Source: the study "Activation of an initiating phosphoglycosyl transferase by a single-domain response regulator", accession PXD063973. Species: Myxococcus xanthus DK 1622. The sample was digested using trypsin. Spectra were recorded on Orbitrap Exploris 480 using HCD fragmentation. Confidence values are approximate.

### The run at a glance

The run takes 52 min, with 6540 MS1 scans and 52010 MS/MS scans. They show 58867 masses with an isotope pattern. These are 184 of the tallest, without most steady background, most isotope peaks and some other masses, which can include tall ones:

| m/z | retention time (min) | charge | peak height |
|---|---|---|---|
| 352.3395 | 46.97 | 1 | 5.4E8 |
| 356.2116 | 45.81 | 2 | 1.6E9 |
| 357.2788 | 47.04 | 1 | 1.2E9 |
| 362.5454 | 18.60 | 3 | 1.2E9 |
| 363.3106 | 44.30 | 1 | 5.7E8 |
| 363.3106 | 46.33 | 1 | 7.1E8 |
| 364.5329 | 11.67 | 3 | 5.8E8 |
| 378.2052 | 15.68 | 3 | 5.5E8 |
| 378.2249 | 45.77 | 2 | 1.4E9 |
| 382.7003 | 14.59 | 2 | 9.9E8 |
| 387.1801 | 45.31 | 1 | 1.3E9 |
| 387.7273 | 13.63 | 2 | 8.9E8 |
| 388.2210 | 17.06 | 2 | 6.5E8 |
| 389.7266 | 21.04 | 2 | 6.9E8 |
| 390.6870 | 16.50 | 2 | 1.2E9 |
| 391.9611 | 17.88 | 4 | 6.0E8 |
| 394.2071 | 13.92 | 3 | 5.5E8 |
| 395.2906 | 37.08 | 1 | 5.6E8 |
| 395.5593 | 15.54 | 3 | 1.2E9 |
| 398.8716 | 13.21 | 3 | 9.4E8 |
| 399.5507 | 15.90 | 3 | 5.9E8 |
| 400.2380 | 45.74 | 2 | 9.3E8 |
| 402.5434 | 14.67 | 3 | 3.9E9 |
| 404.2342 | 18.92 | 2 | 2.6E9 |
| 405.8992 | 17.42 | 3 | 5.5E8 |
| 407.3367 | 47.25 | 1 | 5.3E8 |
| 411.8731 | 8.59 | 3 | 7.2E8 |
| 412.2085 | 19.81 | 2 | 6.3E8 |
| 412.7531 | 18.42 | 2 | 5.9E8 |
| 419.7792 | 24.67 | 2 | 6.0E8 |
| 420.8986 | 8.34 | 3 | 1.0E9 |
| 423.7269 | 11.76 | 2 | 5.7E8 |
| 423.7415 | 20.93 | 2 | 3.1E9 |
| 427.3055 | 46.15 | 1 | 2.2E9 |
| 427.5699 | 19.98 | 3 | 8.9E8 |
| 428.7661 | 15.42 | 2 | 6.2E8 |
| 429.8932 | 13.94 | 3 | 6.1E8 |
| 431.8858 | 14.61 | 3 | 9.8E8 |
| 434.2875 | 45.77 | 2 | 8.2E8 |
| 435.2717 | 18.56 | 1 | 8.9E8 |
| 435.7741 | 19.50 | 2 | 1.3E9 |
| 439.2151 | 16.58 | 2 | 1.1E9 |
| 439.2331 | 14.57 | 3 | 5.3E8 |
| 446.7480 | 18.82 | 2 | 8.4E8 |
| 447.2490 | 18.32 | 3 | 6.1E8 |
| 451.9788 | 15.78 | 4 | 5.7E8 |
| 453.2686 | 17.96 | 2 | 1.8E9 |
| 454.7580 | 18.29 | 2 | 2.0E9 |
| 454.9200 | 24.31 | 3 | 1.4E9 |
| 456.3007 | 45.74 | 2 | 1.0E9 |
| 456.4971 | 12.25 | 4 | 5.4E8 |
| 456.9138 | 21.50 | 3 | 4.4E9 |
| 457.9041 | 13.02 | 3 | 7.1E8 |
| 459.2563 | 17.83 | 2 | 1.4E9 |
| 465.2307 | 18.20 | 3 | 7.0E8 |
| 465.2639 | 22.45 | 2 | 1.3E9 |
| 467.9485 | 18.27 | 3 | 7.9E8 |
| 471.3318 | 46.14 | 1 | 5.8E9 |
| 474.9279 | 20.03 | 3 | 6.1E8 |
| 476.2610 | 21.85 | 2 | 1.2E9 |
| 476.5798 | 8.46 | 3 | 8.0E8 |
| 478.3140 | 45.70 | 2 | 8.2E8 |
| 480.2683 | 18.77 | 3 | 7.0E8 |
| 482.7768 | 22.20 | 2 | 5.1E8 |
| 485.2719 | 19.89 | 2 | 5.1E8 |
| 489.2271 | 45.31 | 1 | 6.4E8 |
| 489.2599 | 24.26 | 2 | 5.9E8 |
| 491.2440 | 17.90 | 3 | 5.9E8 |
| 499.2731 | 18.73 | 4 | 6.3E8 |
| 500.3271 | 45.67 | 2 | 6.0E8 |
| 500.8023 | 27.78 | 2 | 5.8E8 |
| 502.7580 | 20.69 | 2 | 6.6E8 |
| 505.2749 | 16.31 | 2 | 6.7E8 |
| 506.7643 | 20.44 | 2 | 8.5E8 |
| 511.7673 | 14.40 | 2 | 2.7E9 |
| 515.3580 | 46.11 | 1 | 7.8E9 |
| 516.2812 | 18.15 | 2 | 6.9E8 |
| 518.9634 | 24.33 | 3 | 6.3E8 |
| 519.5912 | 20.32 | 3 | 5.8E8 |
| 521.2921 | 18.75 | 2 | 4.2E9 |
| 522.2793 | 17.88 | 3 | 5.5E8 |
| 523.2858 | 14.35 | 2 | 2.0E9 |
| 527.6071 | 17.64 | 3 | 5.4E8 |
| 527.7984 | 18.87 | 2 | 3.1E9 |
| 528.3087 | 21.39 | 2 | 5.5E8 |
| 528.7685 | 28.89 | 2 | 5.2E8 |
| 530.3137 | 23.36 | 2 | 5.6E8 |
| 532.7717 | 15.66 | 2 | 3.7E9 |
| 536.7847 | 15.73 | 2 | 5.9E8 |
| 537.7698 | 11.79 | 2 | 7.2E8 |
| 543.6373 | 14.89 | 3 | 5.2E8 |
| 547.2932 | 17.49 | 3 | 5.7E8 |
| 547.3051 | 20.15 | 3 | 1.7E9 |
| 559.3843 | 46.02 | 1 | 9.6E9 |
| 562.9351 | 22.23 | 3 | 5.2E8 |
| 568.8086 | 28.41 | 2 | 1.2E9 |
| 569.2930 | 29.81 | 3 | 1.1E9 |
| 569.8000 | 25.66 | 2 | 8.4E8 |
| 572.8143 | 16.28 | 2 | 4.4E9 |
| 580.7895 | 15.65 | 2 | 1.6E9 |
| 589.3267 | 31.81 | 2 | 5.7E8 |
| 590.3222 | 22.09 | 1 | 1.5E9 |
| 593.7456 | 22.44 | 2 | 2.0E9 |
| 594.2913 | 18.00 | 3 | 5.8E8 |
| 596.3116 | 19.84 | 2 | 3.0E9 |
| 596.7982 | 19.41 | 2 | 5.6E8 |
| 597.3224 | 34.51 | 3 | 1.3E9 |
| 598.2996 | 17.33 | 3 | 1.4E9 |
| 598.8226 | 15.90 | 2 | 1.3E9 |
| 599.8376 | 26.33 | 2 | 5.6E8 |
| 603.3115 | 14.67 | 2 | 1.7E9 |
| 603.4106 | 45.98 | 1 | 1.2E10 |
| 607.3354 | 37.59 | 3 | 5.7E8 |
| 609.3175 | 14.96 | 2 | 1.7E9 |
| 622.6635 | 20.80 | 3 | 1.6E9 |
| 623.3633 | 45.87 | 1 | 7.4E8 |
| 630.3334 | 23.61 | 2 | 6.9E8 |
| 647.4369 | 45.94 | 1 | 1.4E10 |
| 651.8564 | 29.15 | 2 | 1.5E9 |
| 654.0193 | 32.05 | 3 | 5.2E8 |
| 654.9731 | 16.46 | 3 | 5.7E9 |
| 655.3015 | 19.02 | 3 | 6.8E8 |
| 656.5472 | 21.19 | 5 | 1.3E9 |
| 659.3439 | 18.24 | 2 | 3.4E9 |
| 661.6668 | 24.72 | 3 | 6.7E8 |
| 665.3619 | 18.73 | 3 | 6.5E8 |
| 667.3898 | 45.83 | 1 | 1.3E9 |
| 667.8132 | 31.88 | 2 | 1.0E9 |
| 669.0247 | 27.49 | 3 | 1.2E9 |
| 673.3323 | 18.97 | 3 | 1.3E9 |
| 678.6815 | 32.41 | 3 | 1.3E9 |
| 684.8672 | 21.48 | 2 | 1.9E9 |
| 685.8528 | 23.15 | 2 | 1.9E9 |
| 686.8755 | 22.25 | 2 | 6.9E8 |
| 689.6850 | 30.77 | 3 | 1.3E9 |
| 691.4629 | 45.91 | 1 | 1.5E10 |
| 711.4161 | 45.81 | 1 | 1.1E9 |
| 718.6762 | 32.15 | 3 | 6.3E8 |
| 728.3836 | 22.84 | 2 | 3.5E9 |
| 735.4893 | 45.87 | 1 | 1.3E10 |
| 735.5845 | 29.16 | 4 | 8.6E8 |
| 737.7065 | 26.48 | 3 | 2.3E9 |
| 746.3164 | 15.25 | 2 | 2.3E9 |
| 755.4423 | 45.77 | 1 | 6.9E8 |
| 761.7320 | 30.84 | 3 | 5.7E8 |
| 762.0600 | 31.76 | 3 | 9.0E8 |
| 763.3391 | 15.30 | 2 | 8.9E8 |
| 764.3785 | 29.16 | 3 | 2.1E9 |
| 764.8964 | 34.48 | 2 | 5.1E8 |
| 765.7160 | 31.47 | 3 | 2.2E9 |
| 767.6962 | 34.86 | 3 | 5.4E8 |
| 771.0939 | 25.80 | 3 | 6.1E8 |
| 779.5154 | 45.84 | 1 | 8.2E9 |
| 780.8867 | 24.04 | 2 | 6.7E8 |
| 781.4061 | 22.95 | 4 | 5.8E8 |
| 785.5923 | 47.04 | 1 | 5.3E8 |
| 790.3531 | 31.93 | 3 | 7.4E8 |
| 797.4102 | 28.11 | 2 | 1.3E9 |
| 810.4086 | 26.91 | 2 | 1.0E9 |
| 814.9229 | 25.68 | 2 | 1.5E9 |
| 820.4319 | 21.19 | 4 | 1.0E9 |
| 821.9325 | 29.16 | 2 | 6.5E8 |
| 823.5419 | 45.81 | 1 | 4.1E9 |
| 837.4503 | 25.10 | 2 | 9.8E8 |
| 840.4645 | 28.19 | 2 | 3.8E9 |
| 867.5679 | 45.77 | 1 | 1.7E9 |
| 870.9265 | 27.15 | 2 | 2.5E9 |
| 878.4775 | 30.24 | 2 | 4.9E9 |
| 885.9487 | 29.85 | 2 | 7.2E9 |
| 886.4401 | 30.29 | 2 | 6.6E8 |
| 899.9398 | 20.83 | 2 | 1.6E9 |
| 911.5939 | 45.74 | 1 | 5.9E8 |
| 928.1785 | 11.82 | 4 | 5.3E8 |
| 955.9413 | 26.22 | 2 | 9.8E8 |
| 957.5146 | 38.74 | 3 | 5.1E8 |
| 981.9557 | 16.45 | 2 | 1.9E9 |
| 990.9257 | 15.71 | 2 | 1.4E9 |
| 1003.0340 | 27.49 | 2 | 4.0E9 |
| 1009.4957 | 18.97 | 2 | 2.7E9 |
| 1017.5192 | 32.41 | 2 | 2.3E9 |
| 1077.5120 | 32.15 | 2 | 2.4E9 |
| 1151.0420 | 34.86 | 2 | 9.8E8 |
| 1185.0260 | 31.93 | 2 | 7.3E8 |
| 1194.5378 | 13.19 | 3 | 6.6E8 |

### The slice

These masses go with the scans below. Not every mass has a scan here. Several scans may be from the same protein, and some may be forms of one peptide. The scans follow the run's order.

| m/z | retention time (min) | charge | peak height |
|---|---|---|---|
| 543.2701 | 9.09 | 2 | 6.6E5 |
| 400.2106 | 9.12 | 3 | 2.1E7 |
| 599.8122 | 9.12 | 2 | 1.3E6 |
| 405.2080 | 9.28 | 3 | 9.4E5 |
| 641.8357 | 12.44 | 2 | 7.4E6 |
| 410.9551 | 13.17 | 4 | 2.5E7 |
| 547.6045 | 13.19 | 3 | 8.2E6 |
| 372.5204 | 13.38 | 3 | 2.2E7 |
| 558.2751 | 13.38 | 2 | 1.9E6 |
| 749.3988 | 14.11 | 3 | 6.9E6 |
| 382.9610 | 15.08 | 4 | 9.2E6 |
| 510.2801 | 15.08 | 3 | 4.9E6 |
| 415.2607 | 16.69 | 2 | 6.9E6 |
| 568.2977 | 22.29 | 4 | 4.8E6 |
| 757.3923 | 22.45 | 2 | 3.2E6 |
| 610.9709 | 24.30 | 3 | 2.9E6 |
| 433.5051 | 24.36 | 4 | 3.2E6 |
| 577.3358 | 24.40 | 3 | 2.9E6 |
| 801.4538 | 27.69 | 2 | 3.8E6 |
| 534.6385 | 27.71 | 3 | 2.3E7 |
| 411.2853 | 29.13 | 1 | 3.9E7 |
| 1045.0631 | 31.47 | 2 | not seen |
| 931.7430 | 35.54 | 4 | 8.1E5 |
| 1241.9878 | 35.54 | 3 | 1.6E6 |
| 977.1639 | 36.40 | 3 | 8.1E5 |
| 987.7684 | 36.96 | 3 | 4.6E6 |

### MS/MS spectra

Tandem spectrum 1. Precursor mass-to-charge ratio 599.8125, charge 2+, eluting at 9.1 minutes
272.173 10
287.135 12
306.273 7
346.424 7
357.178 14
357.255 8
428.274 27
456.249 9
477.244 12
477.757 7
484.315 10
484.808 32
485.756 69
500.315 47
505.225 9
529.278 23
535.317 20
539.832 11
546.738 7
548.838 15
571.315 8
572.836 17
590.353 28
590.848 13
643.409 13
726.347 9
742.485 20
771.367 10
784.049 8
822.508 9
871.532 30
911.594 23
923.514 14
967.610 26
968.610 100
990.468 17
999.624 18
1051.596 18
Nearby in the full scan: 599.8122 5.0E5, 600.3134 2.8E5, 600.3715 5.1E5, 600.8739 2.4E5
Potential peptides:
1. LDQVEADRPR, probability 0.99
Explained peaks: 272.173: y2; 428.274: y3; 485.756: y8^2+; 357.178: b3; 456.249: b4; 726.347: y6-NH3; 477.244: y8-NH3^2+

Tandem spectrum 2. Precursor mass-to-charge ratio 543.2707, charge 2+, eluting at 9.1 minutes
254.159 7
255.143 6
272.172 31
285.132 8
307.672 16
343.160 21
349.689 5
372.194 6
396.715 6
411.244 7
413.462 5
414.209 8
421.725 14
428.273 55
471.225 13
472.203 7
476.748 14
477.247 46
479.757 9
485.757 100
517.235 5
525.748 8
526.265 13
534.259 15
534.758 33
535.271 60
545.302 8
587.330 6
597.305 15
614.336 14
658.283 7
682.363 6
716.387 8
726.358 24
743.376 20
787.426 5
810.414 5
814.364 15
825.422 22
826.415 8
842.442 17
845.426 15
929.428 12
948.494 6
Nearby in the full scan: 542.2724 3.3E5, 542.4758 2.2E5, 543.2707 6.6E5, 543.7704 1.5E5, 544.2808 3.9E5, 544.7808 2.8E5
Compared with scan 1, this peptide measures about 113.08 Da lighter. Recurring here: that scan's y2, y3 and y8^2+. Shifted by that mass: scan 1's b4 to 343.160 (b3 here).
Potential peptides:
1. DQVEADRPR, probability 0.99
Explained peaks: 272.172: y2; 428.273: y3; 614.336: y5; 307.672: y5^2+; 743.376: y6; 372.194: y6^2+; 842.442: y7; 421.725: y7^2+; 485.757: y8^2+; 343.160: b3; 472.203: b4; 814.364: b7; 254.159: y2-H2O; 255.143: y2-NH3; 411.244: y3-NH3; 526.265: y4-NH3; 597.305: y5-NH3; 726.358: y6-NH3; 825.422: y7-NH3; 476.748: y8-H2O^2+; 477.247: y8-NH3^2+; 534.259: parent-H2O^2+; 534.758: parent-NH3^2+

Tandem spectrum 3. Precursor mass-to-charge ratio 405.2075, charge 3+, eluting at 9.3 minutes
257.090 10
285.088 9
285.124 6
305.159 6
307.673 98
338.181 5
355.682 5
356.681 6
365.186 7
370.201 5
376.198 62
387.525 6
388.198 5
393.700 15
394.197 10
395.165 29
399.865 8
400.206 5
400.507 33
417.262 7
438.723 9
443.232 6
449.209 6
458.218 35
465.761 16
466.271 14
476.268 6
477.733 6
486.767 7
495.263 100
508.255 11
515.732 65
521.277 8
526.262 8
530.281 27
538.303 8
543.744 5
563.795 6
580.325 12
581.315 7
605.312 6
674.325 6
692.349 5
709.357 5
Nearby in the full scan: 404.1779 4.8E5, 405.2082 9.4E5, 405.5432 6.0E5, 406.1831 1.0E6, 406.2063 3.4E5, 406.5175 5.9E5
Potential peptides:
1. SHLRDEAMVR, probability 0.98
Explained peaks: 476.268: y4; 605.312: y5; 438.723: y7^2+; 495.263: y8^2+; 563.795: y9^2+; 376.198: y9^3+; 338.181: b3; 305.159: b5^2+; 388.198: y3-NH3

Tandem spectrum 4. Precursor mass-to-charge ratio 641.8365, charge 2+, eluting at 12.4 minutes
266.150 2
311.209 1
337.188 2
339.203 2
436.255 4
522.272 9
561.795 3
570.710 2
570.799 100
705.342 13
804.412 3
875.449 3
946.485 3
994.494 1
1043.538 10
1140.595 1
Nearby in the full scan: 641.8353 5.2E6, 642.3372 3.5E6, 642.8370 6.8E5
Potential peptides:
1. AAPPAAVPSSGTEK, probability 0.90
Explained peaks: 705.342: y7; 804.412: y8; 875.449: y9; 946.485: y10; 1043.538: y11; 522.272: y11^2+; 1140.595: y12; 570.799: y12^2+; 337.188: b4; 561.795: y12-H2O^2+; 266.150: internal APP; 339.203: internal PAAV; 436.255: internal PPAAV

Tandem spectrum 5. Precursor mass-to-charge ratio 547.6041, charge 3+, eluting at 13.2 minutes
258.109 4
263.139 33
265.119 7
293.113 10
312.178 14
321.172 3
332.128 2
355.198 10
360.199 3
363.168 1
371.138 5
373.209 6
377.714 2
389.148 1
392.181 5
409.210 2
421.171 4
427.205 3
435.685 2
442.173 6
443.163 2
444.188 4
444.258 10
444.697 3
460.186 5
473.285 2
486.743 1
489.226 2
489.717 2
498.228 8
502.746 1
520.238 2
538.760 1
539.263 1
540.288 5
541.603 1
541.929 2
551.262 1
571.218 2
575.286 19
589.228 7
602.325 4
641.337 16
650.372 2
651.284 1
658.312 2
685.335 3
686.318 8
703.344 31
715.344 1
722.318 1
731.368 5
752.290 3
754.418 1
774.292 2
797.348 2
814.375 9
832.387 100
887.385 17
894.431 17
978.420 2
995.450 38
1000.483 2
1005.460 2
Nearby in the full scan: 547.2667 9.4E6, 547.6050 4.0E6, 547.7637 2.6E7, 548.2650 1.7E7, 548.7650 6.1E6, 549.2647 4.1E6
Potential peptides:
1. IGRTDDNDITLDHR, probability 0.90
Explained peaks: 312.178: y2; 427.205: y3; 540.288: y4; 641.337: y5; 321.172: y5^2+; 754.418: y6; 377.714: y6^2+; 658.312: b6; 887.385: b8; 551.262: b10^2+; 435.685: b8-NH3^2+; 541.603: parent-H2O^3+; 541.929: parent-NH3^3+
Likely also present: VYEQMAEPK [z=2] - 263.139: b2; 373.209: y3; 392.181: b3; 520.238: b4; 575.286: y5; 651.284: b5; 703.344: y6; 722.318: b6; 832.387: y7; 995.450: y8

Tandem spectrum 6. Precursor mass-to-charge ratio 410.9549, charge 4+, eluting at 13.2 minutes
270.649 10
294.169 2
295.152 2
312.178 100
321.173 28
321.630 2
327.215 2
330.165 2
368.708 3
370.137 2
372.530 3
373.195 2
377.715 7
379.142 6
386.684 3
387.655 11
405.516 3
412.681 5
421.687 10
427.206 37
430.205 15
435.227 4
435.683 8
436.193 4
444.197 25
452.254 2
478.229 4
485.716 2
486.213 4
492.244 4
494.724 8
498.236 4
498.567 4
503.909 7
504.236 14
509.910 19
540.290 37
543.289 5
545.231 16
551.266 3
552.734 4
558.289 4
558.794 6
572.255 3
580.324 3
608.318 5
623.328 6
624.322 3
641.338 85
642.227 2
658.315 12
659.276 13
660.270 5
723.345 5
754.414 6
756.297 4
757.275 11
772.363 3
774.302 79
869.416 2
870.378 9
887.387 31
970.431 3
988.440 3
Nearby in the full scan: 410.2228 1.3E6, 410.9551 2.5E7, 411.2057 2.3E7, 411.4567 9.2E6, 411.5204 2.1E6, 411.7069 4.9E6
The same neutral mass as scan 5, at another charge and at about the same time. Shared peaks include that scan's b8, b10^2+, y2, y3, y4, y5, y5^2+ and y6^2+.
Potential peptides:
1. IGRTDDNDITLDHR, probability 0.99
Explained peaks: 312.178: y2; 427.206: y3; 540.290: y4; 270.649: y4^2+; 641.338: y5; 321.173: y5^2+; 377.715: y6^2+; 435.227: y7^2+; 509.910: y13^3+; 327.215: b3; 543.289: b5; 658.315: b6; 772.363: b7; 386.684: b7^2+; 887.387: b8; 444.197: b8^2+; 551.266: b10^2+; 294.169: y2-H2O; 295.152: y2-NH3; 623.328: y5-H2O; 368.708: y6-H2O^2+; 435.683: b8-NH3^2+; 330.165: internal DIT; 430.205: internal GRTD

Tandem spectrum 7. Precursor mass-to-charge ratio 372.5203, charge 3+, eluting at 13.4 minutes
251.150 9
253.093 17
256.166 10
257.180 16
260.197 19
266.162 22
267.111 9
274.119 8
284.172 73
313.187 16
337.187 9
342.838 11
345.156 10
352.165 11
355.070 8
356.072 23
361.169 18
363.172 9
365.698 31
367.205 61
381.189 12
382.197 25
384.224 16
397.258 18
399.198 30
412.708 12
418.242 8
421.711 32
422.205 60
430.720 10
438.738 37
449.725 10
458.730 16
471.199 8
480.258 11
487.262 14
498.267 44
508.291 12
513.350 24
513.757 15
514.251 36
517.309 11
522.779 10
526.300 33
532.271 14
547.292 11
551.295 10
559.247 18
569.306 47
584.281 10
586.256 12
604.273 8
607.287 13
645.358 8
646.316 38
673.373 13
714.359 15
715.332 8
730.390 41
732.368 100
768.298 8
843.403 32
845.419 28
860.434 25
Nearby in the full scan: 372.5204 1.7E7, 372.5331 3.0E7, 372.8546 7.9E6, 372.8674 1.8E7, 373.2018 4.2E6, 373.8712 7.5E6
Potential peptides:
1. AQADGFEHIK, probability 0.99
Explained peaks: 260.197: y2; 397.258: y3; 526.300: y4; 673.373: y5; 337.187: y5^2+; 730.390: y6; 365.698: y6^2+; 845.419: y7; 458.730: y8^2+; 508.291: y4-H2O; 449.725: y8-H2O^2+; 513.757: y9-H2O^2+; 514.251: y9-NH3^2+; 471.199: internal GFEH
Likely also present: AAIQYAVDHK [z=3] - 256.166: b3; 284.172: y2; 384.224: b4; 399.198: y3; 498.267: y4; 547.292: b5; 569.306: y5; 732.368: y6; 860.434: y7

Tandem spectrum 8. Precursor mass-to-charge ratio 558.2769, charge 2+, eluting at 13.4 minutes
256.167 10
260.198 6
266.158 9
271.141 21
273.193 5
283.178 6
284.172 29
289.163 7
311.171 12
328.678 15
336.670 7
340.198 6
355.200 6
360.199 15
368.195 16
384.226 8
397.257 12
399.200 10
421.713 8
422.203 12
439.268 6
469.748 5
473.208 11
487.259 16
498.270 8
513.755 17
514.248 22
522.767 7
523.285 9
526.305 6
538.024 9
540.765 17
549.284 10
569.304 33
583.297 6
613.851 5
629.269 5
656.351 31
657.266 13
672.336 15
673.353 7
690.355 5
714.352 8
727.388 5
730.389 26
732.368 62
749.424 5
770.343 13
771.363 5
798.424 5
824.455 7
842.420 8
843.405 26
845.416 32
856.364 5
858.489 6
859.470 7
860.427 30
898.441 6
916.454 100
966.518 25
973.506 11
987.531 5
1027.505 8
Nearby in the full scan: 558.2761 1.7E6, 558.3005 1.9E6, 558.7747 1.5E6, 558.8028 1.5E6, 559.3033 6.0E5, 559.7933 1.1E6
Same neutral mass as scan 7, in a different charge state and at about the same time. The peaks in common include that scan's y2, y3, y4, y6 and y7.
Potential peptides:
1. AQADGFEHIK, probability 0.99
Explained peaks: 260.198: y2; 397.257: y3; 526.305: y4; 730.389: y6; 845.416: y7; 916.454: y8; 522.767: y9^2+; 271.141: b3; 856.364: b8; 656.351: y5-NH3; 328.678: y5-NH3^2+; 898.441: y8-H2O; 513.755: y9-H2O^2+; 514.248: y9-NH3^2+
Likely also present: AAIQYAVDHK [z=2] - 256.167: b3; 284.172: y2; 384.226: b4; 399.200: y3; 498.270: y4; 569.304: y5; 732.368: y6; 860.427: y7

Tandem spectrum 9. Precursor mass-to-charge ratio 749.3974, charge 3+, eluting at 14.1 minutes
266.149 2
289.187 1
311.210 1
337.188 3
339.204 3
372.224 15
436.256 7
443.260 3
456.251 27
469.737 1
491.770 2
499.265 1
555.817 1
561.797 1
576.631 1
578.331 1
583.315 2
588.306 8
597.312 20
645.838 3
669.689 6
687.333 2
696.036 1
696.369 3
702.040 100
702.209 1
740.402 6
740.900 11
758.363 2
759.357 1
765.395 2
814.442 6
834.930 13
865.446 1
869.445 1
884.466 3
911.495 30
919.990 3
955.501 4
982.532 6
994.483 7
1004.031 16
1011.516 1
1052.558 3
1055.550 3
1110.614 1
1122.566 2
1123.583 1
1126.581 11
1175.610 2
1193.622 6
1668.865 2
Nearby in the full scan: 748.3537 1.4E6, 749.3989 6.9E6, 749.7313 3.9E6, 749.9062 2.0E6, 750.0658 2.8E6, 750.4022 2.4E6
Against scan 4, this peptide measures about 963.51 Da heavier. The peaks in common include scan 4's b4. Shifted by that mass, divided by the ion's charge: that scan's y7 to 1668.865 (y18 here), y11^2+ to 1004.031 (y22^2+ here), y12^2+ to 1052.558 (y23^2+ here).
Potential peptides:
1. AAPPAAVPSSGTEKAPPAAQSAAAK, probability 0.99
Explained peaks: 289.187: y3; 814.442: y9; 911.495: y10; 456.251: y10^2+; 982.532: y11; 491.770: y11^2+; 555.817: y12^2+; 1668.865: y18; 834.930: y18^2+; 884.466: y19^2+; 919.990: y20^2+; 955.501: y21^2+; 1004.031: y22^2+; 669.689: y22^3+; 1052.558: y23^2+; 702.040: y23^3+; 337.188: b4; 578.331: b7; 765.395: b17^2+; 266.149: internal APP; 339.204: internal PAAV; 436.256: internal PPAAV

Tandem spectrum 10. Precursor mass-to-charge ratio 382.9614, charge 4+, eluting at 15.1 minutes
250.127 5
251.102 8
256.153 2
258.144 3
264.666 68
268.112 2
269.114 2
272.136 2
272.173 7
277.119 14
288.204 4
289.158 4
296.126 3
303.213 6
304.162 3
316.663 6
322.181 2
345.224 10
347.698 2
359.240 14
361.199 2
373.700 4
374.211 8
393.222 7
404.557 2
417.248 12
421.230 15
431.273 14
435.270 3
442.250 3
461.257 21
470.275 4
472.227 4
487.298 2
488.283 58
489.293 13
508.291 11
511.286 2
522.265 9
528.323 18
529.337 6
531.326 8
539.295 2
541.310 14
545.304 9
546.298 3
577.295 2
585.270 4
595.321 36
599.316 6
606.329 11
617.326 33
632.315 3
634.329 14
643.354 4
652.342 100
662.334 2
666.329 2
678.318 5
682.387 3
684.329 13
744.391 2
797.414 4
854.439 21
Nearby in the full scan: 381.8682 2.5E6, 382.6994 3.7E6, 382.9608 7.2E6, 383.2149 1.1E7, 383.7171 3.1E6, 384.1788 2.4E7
Potential peptides:
1. FGIVRDPTDPQKR, probability 0.99
Explained peaks: 303.213: y2; 431.273: y3; 528.323: y4; 264.666: y4^2+; 643.354: y5; 322.181: y5^2+; 744.391: y6; 421.230: y7^2+; 606.329: y10^2+; 404.557: y10^3+; 442.250: y11^3+; 461.257: y12^3+; 417.248: b4; 393.222: b7^2+; 256.153: y4-NH3^2+; 682.387: y12-H2O^2+

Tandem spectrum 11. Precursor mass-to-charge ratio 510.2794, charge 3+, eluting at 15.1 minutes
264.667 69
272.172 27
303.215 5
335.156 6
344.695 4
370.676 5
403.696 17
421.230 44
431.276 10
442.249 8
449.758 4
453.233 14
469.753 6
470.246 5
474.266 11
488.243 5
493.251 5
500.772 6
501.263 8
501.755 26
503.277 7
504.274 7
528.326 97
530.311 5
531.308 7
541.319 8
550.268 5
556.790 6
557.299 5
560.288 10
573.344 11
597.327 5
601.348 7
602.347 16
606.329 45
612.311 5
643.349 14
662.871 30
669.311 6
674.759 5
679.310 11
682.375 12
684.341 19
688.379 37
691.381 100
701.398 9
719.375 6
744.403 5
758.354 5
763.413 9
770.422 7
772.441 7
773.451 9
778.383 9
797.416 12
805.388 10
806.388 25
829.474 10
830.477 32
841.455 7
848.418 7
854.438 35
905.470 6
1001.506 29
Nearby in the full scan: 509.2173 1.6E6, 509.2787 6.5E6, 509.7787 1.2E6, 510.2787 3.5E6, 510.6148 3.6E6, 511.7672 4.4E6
The same neutral mass as scan 10, at another charge and at about the same time. Shared peaks include that scan's y3, y4, y4^2+, y5, y6, y7^2+, y10^2+ and y11^3+.
Potential peptides:
1. FGIVRDPTDPQKR, probability 0.99
Explained peaks: 303.215: y2; 431.276: y3; 528.326: y4; 264.667: y4^2+; 643.349: y5; 744.403: y6; 841.455: y7; 421.230: y7^2+; 556.790: y9^2+; 606.329: y10^2+; 662.871: y11^2+; 442.249: y11^3+; 691.381: y12^2+; 688.379: b6; 344.695: b6^2+; 1001.506: b9; 597.327: y10-H2O^2+; 682.375: y12-H2O^2+; 504.274: parent-H2O^3+

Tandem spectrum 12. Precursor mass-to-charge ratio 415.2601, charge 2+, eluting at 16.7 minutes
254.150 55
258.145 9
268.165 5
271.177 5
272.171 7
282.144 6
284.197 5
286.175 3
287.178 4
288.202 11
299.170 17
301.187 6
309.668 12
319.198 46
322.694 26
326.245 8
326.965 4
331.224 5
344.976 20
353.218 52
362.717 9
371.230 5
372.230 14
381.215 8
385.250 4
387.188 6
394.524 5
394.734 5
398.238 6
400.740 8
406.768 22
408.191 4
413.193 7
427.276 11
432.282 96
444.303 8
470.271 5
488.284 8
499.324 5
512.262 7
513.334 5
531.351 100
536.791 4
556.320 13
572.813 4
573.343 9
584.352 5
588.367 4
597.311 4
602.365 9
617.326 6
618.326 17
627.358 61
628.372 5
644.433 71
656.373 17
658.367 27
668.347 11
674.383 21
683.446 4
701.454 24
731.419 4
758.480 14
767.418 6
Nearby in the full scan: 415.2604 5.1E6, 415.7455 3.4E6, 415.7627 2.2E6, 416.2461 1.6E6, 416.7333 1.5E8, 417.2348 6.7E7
Potential peptides:
1. ANIVLATK, probability 0.99
Explained peaks: 319.198: y3; 432.282: y4; 531.351: y5; 644.433: y6; 758.480: y7; 299.170: b3; 398.238: b4; 301.187: y3-H2O; 513.334: y5-H2O; 371.230: y7-NH3^2+; 282.144: b3-NH3; 381.215: b4-NH3; 271.177: a3; 268.165: internal LAT-H2O; 284.197: internal VLA; 286.175: internal LAT; 326.245: internal IVL

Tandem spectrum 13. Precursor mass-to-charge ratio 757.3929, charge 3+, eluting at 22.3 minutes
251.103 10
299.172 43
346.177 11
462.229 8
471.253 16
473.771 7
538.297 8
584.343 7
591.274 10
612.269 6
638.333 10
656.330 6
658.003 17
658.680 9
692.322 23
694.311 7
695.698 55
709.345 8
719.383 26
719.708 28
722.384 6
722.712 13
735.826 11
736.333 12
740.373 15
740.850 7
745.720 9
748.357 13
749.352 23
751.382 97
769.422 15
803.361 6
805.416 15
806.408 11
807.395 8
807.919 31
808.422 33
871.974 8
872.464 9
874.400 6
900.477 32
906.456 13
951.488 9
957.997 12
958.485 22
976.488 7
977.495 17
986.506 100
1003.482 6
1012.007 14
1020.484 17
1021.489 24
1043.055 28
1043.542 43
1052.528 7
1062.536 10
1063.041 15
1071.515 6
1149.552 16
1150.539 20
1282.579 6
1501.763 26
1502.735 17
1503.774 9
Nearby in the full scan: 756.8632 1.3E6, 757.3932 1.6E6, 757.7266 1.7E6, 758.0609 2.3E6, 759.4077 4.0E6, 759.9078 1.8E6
Potential peptides:
1. NALGDGKLPEAEEALRESAATK, probability 0.99
Explained peaks: 473.771: y9^2+; 538.297: y10^2+; 638.333: y12^2+; 1501.763: y14; 751.382: y14^2+; 807.919: y15^2+; 871.974: y16^2+; 900.477: y17^2+; 957.997: y18^2+; 986.506: y19^2+; 658.003: y19^3+; 1043.055: y20^2+; 695.698: y20^3+; 719.383: y21^3+; 299.172: b3; 656.330: b7; 769.422: b8; 976.488: b19^2+; 1012.007: b20^2+; 1062.536: b21^2+; 977.495: b10-H2O; 1003.482: b20-NH3^2+; 808.422: y15^2+ 13C; 1063.041: b21^2+ 13C

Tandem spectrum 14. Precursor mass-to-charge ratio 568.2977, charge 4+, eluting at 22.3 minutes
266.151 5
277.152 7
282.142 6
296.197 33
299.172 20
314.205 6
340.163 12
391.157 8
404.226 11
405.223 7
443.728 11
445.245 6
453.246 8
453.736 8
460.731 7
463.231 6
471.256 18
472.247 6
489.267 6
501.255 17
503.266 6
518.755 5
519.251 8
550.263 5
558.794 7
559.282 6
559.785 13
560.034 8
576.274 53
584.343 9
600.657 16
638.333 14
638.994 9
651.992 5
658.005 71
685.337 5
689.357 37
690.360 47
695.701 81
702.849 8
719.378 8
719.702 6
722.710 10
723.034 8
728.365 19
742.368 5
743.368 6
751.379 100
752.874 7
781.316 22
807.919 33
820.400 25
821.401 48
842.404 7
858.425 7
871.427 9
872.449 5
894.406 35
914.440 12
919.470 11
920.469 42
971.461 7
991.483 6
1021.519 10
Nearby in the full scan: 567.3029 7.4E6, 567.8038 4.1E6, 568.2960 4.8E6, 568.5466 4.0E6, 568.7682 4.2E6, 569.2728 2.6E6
The same neutral mass as scan 13, at another charge and at about the same time. Shared peaks include scan 13's b3, y12^2+, y14^2+, y15^2+, y19^3+, y20^3+ and y21^3+.
Potential peptides:
1. NALGDGKLPEAEEALRESAATK, probability 0.90
Explained peaks: 638.333: y12^2+; 702.849: y13^2+; 751.379: y14^2+; 501.255: y14^3+; 807.919: y15^2+; 600.657: y17^3+; 638.994: y18^3+; 658.005: y19^3+; 695.701: y20^3+; 719.378: y21^3+; 299.172: b3; 742.368: y14-H2O^2+; 282.142: b3-NH3

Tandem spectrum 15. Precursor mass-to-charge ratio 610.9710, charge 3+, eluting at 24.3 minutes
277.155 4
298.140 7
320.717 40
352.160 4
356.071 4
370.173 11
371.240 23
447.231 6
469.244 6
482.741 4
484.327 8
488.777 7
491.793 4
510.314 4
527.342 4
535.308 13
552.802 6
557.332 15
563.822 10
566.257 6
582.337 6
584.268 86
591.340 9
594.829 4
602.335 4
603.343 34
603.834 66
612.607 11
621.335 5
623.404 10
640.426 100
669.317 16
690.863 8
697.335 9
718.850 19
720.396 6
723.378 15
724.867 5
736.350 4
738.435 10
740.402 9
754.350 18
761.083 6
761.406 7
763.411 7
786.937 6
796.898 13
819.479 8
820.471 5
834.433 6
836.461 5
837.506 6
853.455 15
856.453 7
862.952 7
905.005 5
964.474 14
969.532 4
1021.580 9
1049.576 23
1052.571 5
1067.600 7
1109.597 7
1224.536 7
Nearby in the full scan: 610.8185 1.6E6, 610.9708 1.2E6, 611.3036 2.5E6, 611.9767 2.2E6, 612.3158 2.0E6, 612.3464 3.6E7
Potential peptides:
1. LN[Deamidated]GHVVVEDLGSYNGTR, probability 0.75
Explained peaks: 447.231: y4; 697.335: y6; 754.350: y7; 621.335: b6; 720.396: b7; 964.474: b9; 482.741: b9^2+

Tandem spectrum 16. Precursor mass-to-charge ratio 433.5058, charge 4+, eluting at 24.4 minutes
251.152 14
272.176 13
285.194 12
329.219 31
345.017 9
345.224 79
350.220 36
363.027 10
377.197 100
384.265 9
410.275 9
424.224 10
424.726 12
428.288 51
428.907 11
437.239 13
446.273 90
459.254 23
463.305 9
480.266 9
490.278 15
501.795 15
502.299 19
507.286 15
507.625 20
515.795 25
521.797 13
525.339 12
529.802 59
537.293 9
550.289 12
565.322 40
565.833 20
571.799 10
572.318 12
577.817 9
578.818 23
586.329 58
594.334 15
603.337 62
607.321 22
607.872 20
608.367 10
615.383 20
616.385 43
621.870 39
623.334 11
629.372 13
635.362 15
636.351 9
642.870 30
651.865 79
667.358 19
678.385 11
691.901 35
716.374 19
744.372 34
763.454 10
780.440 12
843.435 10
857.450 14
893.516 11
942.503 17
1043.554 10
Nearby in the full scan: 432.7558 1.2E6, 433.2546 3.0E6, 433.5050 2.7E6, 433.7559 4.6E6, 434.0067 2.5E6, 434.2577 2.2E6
Potential peptides:
1. KTVVPFVRDEITIGR at M+1, probability 0.99
Explained peaks: 345.224: y3; 446.273: y4; 480.266: y8^2+; 529.802: y9^2+; 603.337: y10^2+; 651.865: y11^2+; 329.219: b3; 428.288: b4; 525.339: b5; 586.329: b10^2+; 642.870: b11^2+; 942.503: y8-NH3; 594.334: y10-H2O^2+; 410.275: b4-H2O; 577.817: b10-NH3^2+; 744.372: internal PFVRDE

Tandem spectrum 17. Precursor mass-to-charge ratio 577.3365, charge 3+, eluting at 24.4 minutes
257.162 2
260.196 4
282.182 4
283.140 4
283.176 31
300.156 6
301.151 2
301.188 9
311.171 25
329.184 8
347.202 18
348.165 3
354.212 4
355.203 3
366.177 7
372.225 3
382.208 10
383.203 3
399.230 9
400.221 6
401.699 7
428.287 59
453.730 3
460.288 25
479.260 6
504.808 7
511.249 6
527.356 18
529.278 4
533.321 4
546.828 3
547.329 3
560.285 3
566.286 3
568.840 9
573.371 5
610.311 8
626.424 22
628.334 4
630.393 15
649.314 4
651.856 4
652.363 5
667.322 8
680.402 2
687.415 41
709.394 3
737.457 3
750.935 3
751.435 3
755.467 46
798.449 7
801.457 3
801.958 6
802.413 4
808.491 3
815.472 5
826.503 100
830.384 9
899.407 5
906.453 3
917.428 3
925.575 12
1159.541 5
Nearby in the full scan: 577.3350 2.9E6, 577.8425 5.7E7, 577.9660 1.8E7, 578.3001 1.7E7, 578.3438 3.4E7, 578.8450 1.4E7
Potential peptides: no confident match
A peptide near this m/z would explain some peaks: AGTVAEVVPALK [z=2] - 260.196: y2; 329.184: b4; 400.221: b5; 428.287: y4; 527.356: y5; 626.424: y6; 628.334: b7; 755.467: y7; 826.503: y8; 925.575: y9

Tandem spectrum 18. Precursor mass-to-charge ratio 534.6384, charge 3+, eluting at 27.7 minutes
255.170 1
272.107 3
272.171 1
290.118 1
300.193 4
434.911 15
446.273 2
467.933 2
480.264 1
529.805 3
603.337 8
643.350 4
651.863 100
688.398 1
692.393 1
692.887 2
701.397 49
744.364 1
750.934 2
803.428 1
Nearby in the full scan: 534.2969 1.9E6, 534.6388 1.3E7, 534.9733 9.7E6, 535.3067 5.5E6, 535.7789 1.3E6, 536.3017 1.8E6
Potential peptides:
1. TVVPFVRDEITIGR, probability 0.99
Explained peaks: 446.273: y4; 688.398: y6; 803.428: y7; 480.264: y8^2+; 529.805: y9^2+; 603.337: y10^2+; 651.863: y11^2+; 434.911: y11^3+; 701.397: y12^2+; 467.933: y12^3+; 750.934: y13^2+; 300.193: b3; 643.350: y11-NH3^2+; 692.393: y12-H2O^2+; 692.887: y12-NH3^2+; 744.364: internal PFVRDE

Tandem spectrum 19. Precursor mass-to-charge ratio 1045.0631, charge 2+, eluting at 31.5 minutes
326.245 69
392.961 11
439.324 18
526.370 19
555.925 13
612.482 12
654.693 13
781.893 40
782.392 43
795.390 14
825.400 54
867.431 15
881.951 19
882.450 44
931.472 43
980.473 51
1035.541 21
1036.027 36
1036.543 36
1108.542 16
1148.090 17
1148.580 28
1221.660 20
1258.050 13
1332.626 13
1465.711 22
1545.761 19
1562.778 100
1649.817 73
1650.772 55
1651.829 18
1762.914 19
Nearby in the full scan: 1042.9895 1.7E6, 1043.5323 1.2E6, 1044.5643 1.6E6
Potential peptides:
1. LLVLSPDELKGQEFAC[Carbamidomethyl]IR at M+1, probability 0.99
Explained peaks: 795.390: y6; 980.473: y8; 1108.542: y9; 1221.660: y10; 1465.711: y12; 1562.778: y13; 781.893: y13^2+; 1649.817: y14; 825.400: y14^2+; 1762.914: y15; 881.951: y15^2+; 931.472: y16^2+; 326.245: b3; 439.324: b4; 526.370: b5; 1545.761: y13-NH3; 1035.541: parent-H2O^2+; 782.392: y13^2+ 13C; 882.450: y15^2+ 13C

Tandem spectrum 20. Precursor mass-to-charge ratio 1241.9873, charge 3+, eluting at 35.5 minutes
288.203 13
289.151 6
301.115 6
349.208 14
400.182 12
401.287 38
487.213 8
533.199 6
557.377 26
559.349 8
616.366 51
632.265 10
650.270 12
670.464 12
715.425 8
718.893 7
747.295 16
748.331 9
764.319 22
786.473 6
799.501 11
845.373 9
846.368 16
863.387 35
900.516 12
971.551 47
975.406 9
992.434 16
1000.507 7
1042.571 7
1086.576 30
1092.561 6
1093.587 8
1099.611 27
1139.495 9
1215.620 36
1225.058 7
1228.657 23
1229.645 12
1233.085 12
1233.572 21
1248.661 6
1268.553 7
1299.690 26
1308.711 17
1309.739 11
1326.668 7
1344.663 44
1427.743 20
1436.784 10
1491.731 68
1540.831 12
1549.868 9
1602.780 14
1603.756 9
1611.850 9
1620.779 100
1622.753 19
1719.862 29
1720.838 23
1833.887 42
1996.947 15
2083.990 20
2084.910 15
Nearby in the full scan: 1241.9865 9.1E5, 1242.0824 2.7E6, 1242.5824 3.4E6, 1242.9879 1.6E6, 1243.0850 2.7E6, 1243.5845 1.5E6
Potential peptides:
1. IAGQSPLKEGDLVQIGDYDLALQAEGAANAVGPITTK, probability 0.99
Explained peaks: 349.208: y3; 559.349: y5; 616.366: y6; 715.425: y7; 786.473: y8; 900.516: y9; 971.551: y10; 1042.571: y11; 1099.611: y12; 1228.657: y13; 1299.690: y14; 1427.743: y15; 1540.831: y16; 1611.850: y17; 1308.711: b13; 1436.784: b14; 718.893: b14^2+; 1549.868: b15; 1000.507: b19^2+; 1092.561: b21^2+; 1248.661: b24^2+

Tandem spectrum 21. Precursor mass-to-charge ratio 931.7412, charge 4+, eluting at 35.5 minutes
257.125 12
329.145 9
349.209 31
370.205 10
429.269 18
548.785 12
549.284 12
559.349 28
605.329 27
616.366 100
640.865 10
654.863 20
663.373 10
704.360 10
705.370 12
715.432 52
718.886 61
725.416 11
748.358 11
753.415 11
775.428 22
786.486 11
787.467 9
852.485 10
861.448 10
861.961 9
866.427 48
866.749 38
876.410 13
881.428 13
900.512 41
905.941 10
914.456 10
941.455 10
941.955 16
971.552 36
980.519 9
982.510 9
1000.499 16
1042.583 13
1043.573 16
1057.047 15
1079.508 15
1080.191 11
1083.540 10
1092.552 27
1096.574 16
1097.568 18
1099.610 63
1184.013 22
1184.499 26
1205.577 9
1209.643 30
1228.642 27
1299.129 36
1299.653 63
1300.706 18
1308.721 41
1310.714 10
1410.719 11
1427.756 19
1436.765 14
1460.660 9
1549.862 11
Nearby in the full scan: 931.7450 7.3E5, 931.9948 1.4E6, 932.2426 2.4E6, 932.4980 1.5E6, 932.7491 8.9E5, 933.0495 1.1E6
Same neutral mass as scan 20, in a different charge state and at about the same time. The peaks in common include scan 20's y7, y8, y9, y10, y11, y12, y13 and y15.
Potential peptides:
1. IAGQSPLKEGDLVQIGDYDLALQAEGAANAVGPITTK, probability 0.99
Explained peaks: 349.209: y3; 559.349: y5; 616.366: y6; 715.432: y7; 786.486: y8; 900.512: y9; 971.552: y10; 1042.583: y11; 1099.610: y12; 1228.642: y13; 1427.756: y15; 370.205: b4; 1096.574: b11; 548.785: b11^2+; 1209.643: b12; 605.329: b12^2+; 1308.721: b13; 654.863: b13^2+; 1436.765: b14; 718.886: b14^2+; 1549.862: b15; 775.428: b15^2+; 861.448: b17^2+; 1000.499: b19^2+; 1057.047: b20^2+; 1092.552: b21^2+; 1410.719: y15-NH3; 705.370: y15-H2O^2+; 1083.540: b21-H2O^2+; 257.125: internal AGQ; 329.145: internal QAE; 549.284: b11^2+ 13C; 1097.568: b11 13C

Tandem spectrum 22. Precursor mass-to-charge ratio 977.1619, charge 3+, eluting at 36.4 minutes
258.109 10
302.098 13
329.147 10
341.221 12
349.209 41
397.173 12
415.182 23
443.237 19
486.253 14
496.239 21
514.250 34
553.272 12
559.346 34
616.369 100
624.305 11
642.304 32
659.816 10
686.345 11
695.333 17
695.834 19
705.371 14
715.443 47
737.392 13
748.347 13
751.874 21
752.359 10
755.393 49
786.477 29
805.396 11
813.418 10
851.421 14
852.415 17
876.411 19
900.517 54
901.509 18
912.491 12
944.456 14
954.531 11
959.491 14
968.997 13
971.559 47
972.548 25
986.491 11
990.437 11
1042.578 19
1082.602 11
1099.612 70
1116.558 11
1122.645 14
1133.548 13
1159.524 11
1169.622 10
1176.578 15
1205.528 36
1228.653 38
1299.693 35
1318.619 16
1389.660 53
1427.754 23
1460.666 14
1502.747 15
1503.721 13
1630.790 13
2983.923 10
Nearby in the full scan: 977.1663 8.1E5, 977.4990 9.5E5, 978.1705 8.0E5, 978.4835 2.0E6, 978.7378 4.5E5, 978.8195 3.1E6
Against scan 21, the neutral mass is about 794.47 Da lighter. Shared peaks include that scan's y7, y8, y9, y10, y11, y12, y13 and y15. Moved by the same mass: that scan's b11 to 302.098 (b3 here), b13 to 514.250 (b5 here), b14 to 642.304 (b6 here), b15 to 755.393 (b7 here).
Potential peptides:
1. EGDLVQIGDYDLALQAEGAANAVGPITTK, probability 0.99
Explained peaks: 349.209: y3; 559.346: y5; 616.369: y6; 715.443: y7; 786.477: y8; 900.517: y9; 971.559: y10; 1042.578: y11; 1099.612: y12; 1228.653: y13; 1299.693: y14; 1427.754: y15; 302.098: b3; 415.182: b4; 514.250: b5; 642.304: b6; 755.393: b7; 1205.528: b11; 1318.619: b12; 1389.660: b13; 1502.747: b14; 1630.790: b15; 954.531: y10-NH3; 705.371: y15-H2O^2+; 397.173: b4-H2O; 496.239: b5-H2O; 624.305: b6-H2O; 737.392: b7-H2O; 258.109: internal AEG; 329.147: internal QAE; 341.221: internal LVQ

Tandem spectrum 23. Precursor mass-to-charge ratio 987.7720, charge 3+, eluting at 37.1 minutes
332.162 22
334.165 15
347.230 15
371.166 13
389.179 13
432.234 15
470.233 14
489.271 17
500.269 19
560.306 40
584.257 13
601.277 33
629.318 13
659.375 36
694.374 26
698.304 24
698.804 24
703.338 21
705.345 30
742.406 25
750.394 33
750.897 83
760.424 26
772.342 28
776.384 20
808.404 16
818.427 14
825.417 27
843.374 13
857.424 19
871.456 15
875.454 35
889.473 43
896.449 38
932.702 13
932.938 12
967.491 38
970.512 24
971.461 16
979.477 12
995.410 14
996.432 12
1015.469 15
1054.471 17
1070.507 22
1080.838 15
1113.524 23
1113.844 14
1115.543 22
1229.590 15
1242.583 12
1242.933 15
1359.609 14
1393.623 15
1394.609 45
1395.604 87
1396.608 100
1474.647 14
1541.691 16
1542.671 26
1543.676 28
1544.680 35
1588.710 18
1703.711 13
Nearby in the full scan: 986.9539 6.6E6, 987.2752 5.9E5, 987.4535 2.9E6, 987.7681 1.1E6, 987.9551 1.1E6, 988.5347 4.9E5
Potential peptides: unassigned

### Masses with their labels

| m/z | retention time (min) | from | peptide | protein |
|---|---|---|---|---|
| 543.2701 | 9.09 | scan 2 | DQVEADRPR | FHA domain/tetratricopeptide repeat protein (Q1D0U3) |
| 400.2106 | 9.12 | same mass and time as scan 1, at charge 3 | LDQVEADRPR | FHA domain/tetratricopeptide repeat protein (Q1D0U3) |
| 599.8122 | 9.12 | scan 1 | LDQVEADRPR | FHA domain/tetratricopeptide repeat protein (Q1D0U3) |
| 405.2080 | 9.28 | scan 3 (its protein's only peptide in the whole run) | SHLRDEAMVR | Hydrolase (Q1D240) (rests on one peptide) |
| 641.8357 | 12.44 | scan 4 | AAPPAAVPSSGTEK | FHA domain/tetratricopeptide repeat protein (Q1D0U3) |
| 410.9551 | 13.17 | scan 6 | IGRTDDNDITLDHR | FHA domain/tetratricopeptide repeat protein (Q1D0U3) |
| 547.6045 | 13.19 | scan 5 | IGRTDDNDITLDHR | FHA domain/tetratricopeptide repeat protein (Q1D0U3) |
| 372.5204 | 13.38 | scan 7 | AQADGFEHIK | FHA domain/tetratricopeptide repeat protein (Q1D0U3) |
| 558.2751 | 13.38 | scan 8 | AQADGFEHIK | FHA domain/tetratricopeptide repeat protein (Q1D0U3) |
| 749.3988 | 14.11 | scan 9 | AAPPAAVPSSGTEKAPPAAQSAAAK | FHA domain/tetratricopeptide repeat protein (Q1D0U3) |
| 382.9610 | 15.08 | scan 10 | FGIVRDPTDPQKR | Oxidoreductase, aldo/keto reductase family (Q1DFJ0) |
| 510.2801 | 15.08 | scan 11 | FGIVRDPTDPQKR | Oxidoreductase, aldo/keto reductase family (Q1DFJ0) |
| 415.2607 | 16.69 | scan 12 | ANIVLATK | Oxidoreductase, aldo/keto reductase family (Q1DFJ0) |
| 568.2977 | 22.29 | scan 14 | NALGDGKLPEAEEALRESAATK | FHA domain/tetratricopeptide repeat protein (Q1D0U3) |
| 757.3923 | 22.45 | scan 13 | NALGDGKLPEAEEALRESAATK | FHA domain/tetratricopeptide repeat protein (Q1D0U3) |
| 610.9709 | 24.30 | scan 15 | LN[Deamidated]GHVVVEDLGSYNGTR (uncertain) | FHA domain/tetratricopeptide repeat protein (Q1D0U3), if the peptide is right |
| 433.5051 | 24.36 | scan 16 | KTVVPFVRDEITIGR at M+1 | FHA domain/tetratricopeptide repeat protein (Q1D0U3) |
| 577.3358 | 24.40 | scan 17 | not assigned | - |
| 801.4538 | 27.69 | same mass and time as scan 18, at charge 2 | TVVPFVRDEITIGR | FHA domain/tetratricopeptide repeat protein (Q1D0U3) |
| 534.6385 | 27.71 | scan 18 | TVVPFVRDEITIGR | FHA domain/tetratricopeptide repeat protein (Q1D0U3) |
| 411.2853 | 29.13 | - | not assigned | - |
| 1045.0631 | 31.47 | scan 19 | LLVLSPDELKGQEFAC[Carbamidomethyl]IR at M+1 | FHA domain/tetratricopeptide repeat protein (Q1D0U3) |
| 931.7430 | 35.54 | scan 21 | IAGQSPLKEGDLVQIGDYDLALQAEGAANAVGPITTK | FHA domain/tetratricopeptide repeat protein (Q1D0U3) |
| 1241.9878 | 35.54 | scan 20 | IAGQSPLKEGDLVQIGDYDLALQAEGAANAVGPITTK | FHA domain/tetratricopeptide repeat protein (Q1D0U3) |
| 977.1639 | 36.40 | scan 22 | EGDLVQIGDYDLALQAEGAANAVGPITTK | FHA domain/tetratricopeptide repeat protein (Q1D0U3) |
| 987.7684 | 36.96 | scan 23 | not assigned | - |

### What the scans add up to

- Scans 1, 2, 4, 5, 6, 7, 8, 9, 13, 14, 16, 18, 19, 20, 21 and 22: 12 peptides of FHA domain/tetratricopeptide repeat protein (MXAN_5591, Q1D0U3). These scans cover residues 13-27, 72-108, 153-162, 175-192, 197-210, 426-447 and 467-501 of its 574 residues. Scan 15 may belong here too.
- Scans 10, 11 and 12: 2 peptides of Oxidoreductase, aldo/keto reductase family (MXAN_0303, Q1DFJ0). These scans cover residues 74-94 of its 336 residues.